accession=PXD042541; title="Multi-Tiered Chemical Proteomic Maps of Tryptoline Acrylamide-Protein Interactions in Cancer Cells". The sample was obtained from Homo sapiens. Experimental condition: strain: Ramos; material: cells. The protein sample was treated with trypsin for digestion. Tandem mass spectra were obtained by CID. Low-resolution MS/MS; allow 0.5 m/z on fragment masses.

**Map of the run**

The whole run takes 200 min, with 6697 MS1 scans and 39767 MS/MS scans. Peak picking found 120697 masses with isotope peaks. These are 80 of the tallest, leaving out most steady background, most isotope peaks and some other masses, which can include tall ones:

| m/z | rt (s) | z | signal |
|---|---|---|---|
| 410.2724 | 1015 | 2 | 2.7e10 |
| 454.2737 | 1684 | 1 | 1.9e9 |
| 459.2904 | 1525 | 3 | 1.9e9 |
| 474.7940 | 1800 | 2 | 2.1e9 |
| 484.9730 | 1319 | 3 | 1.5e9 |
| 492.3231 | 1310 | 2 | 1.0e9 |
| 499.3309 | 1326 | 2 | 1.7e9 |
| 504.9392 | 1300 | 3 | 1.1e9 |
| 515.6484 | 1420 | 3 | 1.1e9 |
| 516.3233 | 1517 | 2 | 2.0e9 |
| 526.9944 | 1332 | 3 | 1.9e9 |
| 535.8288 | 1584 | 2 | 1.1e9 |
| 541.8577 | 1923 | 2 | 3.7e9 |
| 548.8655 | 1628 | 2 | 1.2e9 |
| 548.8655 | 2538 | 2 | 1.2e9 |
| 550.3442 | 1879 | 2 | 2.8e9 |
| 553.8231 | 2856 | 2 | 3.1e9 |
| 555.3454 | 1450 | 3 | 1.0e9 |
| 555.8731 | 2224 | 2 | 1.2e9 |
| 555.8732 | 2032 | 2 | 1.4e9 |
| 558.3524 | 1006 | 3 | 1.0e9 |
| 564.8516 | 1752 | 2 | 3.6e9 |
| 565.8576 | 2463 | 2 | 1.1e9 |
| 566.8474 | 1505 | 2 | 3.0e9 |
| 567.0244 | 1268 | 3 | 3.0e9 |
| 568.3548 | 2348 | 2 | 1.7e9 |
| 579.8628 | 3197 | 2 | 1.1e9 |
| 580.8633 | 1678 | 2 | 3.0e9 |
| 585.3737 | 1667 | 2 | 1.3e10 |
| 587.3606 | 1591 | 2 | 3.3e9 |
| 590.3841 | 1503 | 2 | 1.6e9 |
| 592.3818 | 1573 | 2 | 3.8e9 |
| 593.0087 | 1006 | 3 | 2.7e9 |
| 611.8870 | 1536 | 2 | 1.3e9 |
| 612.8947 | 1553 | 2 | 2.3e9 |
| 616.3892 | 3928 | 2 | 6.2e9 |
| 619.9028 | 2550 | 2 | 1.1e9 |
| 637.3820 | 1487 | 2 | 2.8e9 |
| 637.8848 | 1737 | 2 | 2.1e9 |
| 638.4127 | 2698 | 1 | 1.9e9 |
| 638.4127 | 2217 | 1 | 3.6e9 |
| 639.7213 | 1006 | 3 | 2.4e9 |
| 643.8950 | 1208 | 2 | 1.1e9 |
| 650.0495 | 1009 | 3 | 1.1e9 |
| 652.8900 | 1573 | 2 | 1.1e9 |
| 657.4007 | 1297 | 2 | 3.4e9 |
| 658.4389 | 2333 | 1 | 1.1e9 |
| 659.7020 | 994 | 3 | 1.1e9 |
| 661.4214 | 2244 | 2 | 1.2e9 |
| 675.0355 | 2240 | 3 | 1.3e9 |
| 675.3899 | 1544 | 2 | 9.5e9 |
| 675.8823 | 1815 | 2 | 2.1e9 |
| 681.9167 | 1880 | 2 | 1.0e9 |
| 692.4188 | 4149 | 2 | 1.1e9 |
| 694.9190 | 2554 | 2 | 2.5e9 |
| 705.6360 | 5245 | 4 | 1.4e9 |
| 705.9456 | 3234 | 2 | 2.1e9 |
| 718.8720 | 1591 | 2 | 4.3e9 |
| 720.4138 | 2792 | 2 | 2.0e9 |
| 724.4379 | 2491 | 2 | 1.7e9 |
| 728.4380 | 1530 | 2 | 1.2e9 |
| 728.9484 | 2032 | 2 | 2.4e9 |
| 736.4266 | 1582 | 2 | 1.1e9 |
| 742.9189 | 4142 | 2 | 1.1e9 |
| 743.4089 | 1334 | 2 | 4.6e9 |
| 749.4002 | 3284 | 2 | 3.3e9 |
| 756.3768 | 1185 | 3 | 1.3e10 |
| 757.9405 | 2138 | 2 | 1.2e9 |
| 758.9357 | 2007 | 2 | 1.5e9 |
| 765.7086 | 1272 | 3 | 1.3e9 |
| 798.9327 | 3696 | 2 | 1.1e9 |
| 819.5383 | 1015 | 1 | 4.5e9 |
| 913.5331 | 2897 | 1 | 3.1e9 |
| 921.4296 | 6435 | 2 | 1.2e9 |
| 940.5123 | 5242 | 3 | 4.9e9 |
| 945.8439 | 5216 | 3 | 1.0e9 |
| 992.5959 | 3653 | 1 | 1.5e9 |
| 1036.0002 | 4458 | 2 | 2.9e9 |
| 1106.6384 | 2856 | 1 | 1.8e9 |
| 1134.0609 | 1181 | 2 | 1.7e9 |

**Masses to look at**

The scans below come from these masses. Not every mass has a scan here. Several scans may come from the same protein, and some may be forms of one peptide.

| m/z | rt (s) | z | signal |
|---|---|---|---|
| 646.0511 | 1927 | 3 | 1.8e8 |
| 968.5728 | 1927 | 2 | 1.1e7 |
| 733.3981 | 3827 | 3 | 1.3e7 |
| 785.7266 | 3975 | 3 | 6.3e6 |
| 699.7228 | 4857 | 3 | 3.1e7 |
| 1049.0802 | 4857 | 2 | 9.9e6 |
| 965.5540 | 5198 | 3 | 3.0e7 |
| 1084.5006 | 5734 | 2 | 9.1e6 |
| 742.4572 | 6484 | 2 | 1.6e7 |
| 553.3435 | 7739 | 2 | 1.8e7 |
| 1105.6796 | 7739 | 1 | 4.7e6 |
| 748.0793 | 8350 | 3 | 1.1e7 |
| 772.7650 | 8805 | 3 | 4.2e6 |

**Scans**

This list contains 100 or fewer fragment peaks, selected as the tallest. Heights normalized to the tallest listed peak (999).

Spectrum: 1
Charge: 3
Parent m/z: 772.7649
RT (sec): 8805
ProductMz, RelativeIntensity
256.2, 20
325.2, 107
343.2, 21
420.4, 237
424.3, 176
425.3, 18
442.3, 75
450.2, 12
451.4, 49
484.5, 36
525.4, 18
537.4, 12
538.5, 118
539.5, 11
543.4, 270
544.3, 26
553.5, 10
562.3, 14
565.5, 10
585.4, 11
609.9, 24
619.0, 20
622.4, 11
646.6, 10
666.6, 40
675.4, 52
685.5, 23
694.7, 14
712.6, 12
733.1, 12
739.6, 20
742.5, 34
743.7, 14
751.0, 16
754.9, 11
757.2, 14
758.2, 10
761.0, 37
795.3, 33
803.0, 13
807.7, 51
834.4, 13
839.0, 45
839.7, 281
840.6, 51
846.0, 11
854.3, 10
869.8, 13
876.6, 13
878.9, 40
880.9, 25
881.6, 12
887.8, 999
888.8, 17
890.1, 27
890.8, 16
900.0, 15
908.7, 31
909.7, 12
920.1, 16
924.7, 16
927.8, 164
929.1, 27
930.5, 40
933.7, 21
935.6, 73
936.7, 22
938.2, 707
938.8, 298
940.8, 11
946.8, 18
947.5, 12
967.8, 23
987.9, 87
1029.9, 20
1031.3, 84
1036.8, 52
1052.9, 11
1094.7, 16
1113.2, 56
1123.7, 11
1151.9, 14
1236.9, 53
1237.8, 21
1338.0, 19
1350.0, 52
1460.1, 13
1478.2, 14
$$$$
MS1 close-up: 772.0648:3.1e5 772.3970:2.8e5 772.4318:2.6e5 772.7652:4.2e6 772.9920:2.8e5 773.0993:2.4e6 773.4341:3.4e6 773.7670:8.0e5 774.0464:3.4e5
ID: [Acetyl]-AAASVTPPGSLELLQPGFSK[TMTpro]
Conf.: confident
Protein: TNF receptor-associated factor 2 (TRAF2, Q12933)
Annotation: y14^2 887.8, y15^2 938.2, y5 839.7, b6 543.4, y5^2 420.4, b5-18 424.3, y2 538.5, b4-18 325.2, y16^2 987.9, y17^2 1031.3, b5 442.3, b13 1236.9, b14^2 675.4, b14 1350.0, b17-18^2 807.7, y5 M+1 840.6, y1 451.4, b14-18^2 666.6, y6^2 484.5, y4 742.5, b18^2 890.1, b6 M+1 544.3, y6 967.8, y3 685.5, b13 M+1 1237.8, b4 343.2, b19^2 933.7, b15^2 739.6, b13^2 619.0, b3 256.2, b5-18 M+1 425.3, y2 M+1 539.5

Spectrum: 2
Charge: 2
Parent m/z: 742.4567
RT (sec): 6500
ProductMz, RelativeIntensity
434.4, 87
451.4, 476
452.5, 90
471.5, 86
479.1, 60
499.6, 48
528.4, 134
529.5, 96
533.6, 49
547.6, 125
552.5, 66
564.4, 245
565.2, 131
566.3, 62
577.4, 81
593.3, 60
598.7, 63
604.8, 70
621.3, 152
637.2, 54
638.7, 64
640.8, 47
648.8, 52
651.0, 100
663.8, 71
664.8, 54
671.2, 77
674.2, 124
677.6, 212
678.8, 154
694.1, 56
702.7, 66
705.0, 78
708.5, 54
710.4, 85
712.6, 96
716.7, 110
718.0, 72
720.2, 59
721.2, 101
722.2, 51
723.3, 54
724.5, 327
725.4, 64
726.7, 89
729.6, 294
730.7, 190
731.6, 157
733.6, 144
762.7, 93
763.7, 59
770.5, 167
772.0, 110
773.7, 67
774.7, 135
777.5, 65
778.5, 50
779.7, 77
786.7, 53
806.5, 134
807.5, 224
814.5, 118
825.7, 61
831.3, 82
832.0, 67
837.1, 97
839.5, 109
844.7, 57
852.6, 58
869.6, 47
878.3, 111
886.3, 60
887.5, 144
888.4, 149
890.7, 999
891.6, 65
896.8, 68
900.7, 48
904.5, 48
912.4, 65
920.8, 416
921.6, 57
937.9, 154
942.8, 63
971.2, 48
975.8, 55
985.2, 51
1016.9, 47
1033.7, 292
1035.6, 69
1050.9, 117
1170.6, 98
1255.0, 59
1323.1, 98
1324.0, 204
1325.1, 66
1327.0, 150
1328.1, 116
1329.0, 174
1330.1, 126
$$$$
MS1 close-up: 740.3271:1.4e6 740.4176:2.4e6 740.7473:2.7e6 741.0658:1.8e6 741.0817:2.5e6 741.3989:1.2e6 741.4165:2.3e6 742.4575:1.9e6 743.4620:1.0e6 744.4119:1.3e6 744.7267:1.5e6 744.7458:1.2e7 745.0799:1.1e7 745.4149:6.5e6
ID: [TMTpro]-ELMELLK[TMTpro]
Conf.: confident
Protein: Lymphoid-specific helicase (HELLS, Q9NRZ9)
Annotation: y1 451.4, b5 920.8, b6 1033.7, y2 564.4, b4 807.5, y3 677.6, precursor-18^2 733.6, y4 806.5, b2 or y2-17 547.6, y6 1050.9, y1 M+1 452.5, b1 434.4, b5 M+1 921.6

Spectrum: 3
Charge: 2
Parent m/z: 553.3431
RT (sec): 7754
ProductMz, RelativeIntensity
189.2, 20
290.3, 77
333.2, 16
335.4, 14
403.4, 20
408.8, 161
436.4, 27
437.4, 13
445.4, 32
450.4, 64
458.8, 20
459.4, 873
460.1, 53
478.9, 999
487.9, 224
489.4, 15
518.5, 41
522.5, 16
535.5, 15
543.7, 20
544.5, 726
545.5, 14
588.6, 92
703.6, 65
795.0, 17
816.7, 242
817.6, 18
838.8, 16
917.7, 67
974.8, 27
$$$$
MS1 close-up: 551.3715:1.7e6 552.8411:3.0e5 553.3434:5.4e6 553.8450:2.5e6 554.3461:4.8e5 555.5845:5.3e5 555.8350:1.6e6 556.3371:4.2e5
ID: [TMTpro]-AIVDLTGL
Conf.: confident
Protein: TNF receptor-associated factor 2 (TRAF2, Q12933)
Annotation: precursor-18^2 544.5, b5 816.7, b3 588.6, y3 290.3, b6 917.7, b4 703.6, y5 518.5, b7 974.8, y2 189.2, b5 M+1 817.6

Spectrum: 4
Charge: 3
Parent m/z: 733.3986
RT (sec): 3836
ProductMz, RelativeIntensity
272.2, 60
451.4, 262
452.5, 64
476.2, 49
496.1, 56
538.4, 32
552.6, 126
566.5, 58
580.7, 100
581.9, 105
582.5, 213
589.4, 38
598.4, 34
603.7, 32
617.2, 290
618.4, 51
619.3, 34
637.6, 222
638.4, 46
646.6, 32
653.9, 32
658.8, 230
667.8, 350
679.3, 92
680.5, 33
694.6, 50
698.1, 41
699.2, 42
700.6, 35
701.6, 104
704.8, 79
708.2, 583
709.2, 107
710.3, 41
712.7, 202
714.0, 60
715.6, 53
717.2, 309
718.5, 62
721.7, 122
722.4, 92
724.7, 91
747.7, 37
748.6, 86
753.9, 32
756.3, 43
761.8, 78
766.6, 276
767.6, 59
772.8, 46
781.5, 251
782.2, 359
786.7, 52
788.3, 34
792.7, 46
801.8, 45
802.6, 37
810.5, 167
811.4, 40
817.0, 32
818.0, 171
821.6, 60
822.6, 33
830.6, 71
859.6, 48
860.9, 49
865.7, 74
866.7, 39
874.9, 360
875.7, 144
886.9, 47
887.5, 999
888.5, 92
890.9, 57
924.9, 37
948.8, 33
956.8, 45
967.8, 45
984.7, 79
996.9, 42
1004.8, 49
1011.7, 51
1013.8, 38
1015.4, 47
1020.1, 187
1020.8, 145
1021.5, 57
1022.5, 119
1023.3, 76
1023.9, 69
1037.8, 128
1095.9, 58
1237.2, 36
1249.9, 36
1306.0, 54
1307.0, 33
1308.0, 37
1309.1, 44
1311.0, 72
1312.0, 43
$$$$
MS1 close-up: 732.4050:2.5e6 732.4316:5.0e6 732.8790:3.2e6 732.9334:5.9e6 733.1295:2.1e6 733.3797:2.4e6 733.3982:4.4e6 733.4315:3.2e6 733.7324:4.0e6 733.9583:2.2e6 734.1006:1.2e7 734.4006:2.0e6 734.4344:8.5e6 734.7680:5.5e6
ID: [TMTpro]-FHAIGC[Carbamidomethyl]LETVEGEK[TMTpro]
Conf.: confident
Protein: TNF receptor-associated factor 2 (TRAF2, Q12933)
Annotation: b10-18^2 708.2, b13^2 874.9, b9^2 667.8, b10^2 717.2, b8^2 617.2, y4 766.6, y1 451.4, b11^2 781.5, y3 637.6, b7^2 552.6, y2 580.7, y4-18 748.6, b5 830.6, y4 M+1 767.6, y3 M+1 638.4, b2 589.4

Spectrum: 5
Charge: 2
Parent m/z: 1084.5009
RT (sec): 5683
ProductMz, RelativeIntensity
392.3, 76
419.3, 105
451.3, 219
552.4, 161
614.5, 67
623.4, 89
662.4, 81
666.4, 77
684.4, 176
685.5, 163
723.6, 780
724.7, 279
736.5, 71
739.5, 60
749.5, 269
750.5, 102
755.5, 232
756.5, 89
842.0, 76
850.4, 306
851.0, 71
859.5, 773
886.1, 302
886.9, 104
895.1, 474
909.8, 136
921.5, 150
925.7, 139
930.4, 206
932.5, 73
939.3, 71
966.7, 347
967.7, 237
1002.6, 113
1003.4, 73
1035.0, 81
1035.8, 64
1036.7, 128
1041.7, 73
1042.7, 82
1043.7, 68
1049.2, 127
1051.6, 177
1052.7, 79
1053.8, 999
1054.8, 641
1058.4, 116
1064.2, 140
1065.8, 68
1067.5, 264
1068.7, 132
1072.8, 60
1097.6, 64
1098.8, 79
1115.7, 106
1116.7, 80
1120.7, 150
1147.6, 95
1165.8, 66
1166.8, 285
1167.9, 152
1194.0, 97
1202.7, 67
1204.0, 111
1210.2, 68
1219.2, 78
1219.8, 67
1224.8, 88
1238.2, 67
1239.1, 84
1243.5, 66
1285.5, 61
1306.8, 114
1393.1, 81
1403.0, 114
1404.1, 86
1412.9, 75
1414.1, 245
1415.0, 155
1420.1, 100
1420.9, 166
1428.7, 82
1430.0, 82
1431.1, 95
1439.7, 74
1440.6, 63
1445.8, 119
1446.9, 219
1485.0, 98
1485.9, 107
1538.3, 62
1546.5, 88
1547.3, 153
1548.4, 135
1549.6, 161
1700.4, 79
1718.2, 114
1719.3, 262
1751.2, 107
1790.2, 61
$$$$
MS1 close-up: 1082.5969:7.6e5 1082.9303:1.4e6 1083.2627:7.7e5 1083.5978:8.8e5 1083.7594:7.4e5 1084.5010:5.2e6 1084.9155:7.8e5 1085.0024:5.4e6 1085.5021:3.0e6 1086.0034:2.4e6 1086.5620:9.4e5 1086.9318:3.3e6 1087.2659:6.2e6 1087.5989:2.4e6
ID: unidentified

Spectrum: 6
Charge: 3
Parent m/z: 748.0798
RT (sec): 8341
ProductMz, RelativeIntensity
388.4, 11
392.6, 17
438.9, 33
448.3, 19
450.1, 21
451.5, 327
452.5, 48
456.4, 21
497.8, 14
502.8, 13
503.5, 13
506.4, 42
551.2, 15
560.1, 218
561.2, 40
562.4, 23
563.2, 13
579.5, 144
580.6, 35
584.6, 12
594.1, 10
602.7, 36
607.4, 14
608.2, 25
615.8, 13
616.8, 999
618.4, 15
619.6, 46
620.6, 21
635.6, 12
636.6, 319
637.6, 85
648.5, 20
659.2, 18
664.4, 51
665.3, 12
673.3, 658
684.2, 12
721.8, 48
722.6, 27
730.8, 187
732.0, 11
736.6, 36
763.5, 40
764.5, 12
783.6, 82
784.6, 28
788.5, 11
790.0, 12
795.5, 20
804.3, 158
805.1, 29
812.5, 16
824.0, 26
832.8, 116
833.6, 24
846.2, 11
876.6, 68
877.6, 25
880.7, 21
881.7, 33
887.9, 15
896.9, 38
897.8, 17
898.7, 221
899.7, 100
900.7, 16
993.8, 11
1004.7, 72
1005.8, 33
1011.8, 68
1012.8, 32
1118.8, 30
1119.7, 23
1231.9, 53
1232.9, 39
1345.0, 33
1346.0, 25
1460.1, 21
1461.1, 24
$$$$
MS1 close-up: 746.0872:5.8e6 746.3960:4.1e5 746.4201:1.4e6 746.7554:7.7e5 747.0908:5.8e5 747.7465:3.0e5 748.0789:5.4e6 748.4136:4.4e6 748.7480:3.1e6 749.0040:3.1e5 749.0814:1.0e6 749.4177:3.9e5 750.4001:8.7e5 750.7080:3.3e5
ID: [TMTpro]-DDLDLQNLIDFGQK[TMTpro]
Conf.: confident
Protein: Tetraspanin-33 (TSPAN33, Q86UF1)
Annotation: b8^2 616.8, b9^2 673.3, y1 451.5, y3 636.6, y5 898.7, b7^2 560.1, b10^2 730.8, b11^2 804.3, y2 579.5, b12^2 832.8, y5 M+1 899.7, y3 M+1 637.6, y4 783.6, b6 1004.7, b5 876.6, y6 1011.8, b8 1231.9, y1 M+1 452.5, y3-17 619.6, y6^2 506.4, b4 763.5, b8 M+1 1232.9, b13^2 896.9, y2 M+1 580.6, b6 M+1 1005.8, y5-17 881.7, b9 1345.0, y6 M+1 1012.8, b7 1118.8, y4 M+1 784.6, b9 M+1 1346.0, b5 M+1 877.6, b7 M+1 1119.7, y5-18 880.7, b3 648.5, b4 M+1 764.5

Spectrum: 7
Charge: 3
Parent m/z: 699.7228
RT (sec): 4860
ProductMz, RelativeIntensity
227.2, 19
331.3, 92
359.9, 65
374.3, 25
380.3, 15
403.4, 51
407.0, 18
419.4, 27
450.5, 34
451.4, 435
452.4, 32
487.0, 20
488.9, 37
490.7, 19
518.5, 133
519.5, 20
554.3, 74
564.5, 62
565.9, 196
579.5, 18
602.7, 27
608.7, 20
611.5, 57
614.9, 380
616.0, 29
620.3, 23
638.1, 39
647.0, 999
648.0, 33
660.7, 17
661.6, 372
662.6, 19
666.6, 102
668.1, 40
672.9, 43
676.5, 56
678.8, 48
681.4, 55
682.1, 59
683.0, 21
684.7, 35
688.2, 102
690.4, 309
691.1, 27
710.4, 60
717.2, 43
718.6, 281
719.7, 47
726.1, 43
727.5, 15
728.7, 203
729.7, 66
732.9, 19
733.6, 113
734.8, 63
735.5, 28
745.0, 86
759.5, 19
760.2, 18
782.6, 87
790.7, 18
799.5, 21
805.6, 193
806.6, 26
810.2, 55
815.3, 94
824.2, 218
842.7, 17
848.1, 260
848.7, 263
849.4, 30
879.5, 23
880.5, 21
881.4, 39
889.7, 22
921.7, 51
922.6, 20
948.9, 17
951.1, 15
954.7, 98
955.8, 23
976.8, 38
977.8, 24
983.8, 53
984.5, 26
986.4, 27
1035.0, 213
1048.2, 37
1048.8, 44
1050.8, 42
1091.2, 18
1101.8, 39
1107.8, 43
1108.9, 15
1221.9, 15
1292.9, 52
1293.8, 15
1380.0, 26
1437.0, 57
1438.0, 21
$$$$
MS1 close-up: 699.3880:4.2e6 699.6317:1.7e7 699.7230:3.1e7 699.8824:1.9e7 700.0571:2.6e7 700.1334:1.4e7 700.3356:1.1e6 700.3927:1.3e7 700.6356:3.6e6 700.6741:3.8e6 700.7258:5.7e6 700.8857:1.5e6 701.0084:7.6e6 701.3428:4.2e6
ID: [TMTpro]-SDLIDQMNASGPIK[TMTpro]
Conf.: confident
Protein: Lymphoid-specific helicase (HELLS, Q9NRZ9)
Annotation: b9^2 647.0, y1 451.4, y3 661.6, b10^2 690.4, y4 718.6, b5 848.7, b13^2 824.2, y5 805.6, b4 733.6, b13-18^2 815.3, y3^2 331.3, y4^2 359.9, b4 M+1 734.8, y2 564.5, b8^2 611.5, b11 1437.0, b9 1292.9, y5^2 403.4, y4 M+1 719.7, b7 1107.8, y1 M+1 452.4, y5 M+1 806.6, b11 M+1 1438.0, y3 M+1 662.6, b9 M+1 1293.8, b7 M+1 1108.9

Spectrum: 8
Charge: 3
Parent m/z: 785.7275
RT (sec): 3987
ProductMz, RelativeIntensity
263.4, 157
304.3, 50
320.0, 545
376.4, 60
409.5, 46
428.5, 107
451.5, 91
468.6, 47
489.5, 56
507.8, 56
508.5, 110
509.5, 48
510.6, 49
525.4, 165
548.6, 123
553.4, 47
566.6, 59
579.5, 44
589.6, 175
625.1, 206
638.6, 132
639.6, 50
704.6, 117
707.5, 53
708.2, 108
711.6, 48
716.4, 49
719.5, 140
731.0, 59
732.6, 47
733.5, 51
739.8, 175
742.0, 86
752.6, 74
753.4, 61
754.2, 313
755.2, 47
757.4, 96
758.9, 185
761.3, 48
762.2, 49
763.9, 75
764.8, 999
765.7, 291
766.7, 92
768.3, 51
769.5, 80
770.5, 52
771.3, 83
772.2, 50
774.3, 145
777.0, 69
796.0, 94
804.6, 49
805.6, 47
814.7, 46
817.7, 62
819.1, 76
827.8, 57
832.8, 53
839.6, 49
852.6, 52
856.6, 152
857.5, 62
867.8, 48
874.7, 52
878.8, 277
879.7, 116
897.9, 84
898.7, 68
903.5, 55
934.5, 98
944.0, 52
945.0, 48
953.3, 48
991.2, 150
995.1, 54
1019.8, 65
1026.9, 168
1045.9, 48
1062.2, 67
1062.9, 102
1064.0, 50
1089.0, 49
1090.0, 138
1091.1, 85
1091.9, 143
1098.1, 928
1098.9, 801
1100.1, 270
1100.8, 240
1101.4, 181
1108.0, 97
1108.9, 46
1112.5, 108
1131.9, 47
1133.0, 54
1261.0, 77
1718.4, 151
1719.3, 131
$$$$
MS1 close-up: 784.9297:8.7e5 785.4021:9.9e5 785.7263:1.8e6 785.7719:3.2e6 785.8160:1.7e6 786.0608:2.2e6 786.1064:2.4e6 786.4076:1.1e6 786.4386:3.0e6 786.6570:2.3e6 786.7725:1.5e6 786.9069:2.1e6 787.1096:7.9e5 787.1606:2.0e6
ID: [TMTpro]-FTPDIPTM[Oxidation]LYHGTQEER
Conf.: fairly confident
Protein: Lymphoid-specific helicase (HELLS, Q9NRZ9)
Annotation: b5 878.8, y12^2 739.8, b15^2 1026.9, a2 or y13-18^3 525.4, y7 856.6, y6 719.5, b5 M+1 879.7, y13^2 796.0, b11^2 819.1, y8 1019.8, y7 M+1 857.5, y2 304.3, y8^2 510.6, b2 553.4

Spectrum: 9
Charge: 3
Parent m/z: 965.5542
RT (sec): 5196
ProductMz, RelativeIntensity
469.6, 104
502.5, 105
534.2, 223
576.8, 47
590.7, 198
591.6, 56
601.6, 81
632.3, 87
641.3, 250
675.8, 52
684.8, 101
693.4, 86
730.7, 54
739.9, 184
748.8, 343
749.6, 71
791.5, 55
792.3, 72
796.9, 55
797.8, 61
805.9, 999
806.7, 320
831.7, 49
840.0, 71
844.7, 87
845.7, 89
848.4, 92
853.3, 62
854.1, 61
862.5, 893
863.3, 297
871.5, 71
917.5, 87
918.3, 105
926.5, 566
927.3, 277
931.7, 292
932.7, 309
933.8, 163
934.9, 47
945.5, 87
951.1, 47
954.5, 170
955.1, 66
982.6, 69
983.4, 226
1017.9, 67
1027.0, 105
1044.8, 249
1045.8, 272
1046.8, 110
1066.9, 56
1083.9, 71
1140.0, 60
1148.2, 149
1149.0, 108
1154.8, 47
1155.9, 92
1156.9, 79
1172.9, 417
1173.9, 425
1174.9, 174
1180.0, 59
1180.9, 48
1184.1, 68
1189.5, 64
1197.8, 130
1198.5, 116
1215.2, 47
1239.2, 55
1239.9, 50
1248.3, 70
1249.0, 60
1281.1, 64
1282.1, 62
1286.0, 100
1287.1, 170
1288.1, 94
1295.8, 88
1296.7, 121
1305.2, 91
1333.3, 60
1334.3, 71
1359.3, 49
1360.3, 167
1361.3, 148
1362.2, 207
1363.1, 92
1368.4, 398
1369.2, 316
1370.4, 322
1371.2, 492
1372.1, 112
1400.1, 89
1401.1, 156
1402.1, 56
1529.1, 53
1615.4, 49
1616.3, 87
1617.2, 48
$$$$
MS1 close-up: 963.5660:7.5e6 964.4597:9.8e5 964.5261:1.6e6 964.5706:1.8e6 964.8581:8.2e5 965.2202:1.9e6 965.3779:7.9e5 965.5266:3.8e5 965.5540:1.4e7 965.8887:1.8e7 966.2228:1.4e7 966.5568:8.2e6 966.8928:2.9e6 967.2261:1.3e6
ID: [TMTpro]-K[TMTpro]AEELTSQNIQLSNEVTLLR
Conf.: confident
Protein: Cyclic AMP-dependent transcription factor ATF-7 (ATF7, P17544)
Annotation: b9^2 805.9, b11^2 926.5, y10 1172.9, b8^2 748.8, y8 931.7, b6^2 641.3, y9 1044.8, b4^2 534.2, b5^2 590.7, y4 502.5, b3^2 469.6, b7^2 684.8, y11 1286.0, y12 1400.1, y7 844.7, y5 601.6, b6 1281.1, b6 M+1 1282.1, b5 1180.0, b4 1066.9, y6 730.7, b5 M+1 1180.9, y10-18 1154.8

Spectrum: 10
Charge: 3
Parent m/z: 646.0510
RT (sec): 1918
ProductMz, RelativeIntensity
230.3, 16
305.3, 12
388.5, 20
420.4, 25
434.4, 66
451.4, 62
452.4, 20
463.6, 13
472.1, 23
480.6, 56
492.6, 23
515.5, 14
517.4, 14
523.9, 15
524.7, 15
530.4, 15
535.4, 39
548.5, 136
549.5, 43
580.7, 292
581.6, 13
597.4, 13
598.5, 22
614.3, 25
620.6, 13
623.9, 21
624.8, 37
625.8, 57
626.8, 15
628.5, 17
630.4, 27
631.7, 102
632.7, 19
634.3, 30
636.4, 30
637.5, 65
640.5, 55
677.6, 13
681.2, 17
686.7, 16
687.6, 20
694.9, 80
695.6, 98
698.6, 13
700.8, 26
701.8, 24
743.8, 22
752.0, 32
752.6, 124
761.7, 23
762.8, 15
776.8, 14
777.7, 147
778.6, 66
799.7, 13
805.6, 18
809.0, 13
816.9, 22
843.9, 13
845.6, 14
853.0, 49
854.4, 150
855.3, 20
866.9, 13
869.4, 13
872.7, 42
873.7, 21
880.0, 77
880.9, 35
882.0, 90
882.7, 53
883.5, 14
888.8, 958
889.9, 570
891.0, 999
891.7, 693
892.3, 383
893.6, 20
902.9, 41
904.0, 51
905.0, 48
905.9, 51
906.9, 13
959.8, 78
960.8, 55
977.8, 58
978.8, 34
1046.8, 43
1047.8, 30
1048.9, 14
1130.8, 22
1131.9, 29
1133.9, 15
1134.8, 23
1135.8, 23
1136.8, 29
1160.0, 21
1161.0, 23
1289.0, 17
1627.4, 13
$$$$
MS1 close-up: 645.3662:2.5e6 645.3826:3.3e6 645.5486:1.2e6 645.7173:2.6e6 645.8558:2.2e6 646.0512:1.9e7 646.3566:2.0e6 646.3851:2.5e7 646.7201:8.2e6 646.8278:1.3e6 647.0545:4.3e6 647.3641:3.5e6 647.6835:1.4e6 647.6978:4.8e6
ID: [TMTpro]-ETIELSPTGRPK[TMTpro]
Conf.: confident
Protein: Lymphoid-specific helicase (HELLS, Q9NRZ9)
Annotation: b5 891.0, y8^2 580.7, b4 777.7, y2 548.5, b3-17 631.7, y6 959.8, b4 M+1 778.6, b1 434.4, y1 451.4, b6 977.8, y6 M+1 960.8, y2 M+1 549.5, y7 1046.8, b5-18 872.7, b2 535.4, b6 M+1 978.8, y7 M+1 1047.8, y4 761.7, y8 1160.0, b5-18 M+1 873.7, y1 M+1 452.4, b3-17 M+1 632.7, y9 1289.0

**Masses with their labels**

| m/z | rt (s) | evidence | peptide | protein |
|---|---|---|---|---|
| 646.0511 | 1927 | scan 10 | [TMTpro]-ETIELSPTGRPK[TMTpro] | HELLS |
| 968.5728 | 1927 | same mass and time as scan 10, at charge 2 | [TMTpro]-ETIELSPTGRPK[TMTpro] | HELLS |
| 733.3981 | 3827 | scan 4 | [TMTpro]-FHAIGC[Carbamidomethyl]LETVEGEK[TMTpro] | TRAF2 |
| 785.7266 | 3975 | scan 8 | [TMTpro]-FTPDIPTM[Oxidation]LYHGTQEER | HELLS |
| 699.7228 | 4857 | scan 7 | [TMTpro]-SDLIDQMNASGPIK[TMTpro] | HELLS |
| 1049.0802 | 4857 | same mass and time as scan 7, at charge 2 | [TMTpro]-SDLIDQMNASGPIK[TMTpro] | HELLS |
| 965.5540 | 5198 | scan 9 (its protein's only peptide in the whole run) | [TMTpro]-K[TMTpro]AEELTSQNIQLSNEVTLLR | ATF7 (rests on one peptide) |
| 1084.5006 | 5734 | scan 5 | unknown | - |
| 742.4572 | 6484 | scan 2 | [TMTpro]-ELMELLK[TMTpro] | HELLS |
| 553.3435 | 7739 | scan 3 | [TMTpro]-AIVDLTGL | TRAF2 |
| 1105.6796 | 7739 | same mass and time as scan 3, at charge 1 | [TMTpro]-AIVDLTGL | TRAF2 |
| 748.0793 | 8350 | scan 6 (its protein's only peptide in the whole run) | [TMTpro]-DDLDLQNLIDFGQK[TMTpro] | TSPAN33 (rests on one peptide) |
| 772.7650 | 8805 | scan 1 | [Acetyl]-AAASVTPPGSLELLQPGFSK[TMTpro] | TRAF2 |

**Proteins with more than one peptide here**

- Scans 1, 3 and 4: 3 peptides of TNF receptor-associated factor 2 (TRAF2, Q12933). These scans cover residues 2-21, 218-231 and 494-501 of its 501 residues.
- Scans 2, 7, 8 and 10: 4 peptides of Lymphoid-specific helicase (HELLS, Q9NRZ9). These scans cover residues 293-309, 498-509, 770-776 and 804-817 of its 838 residues.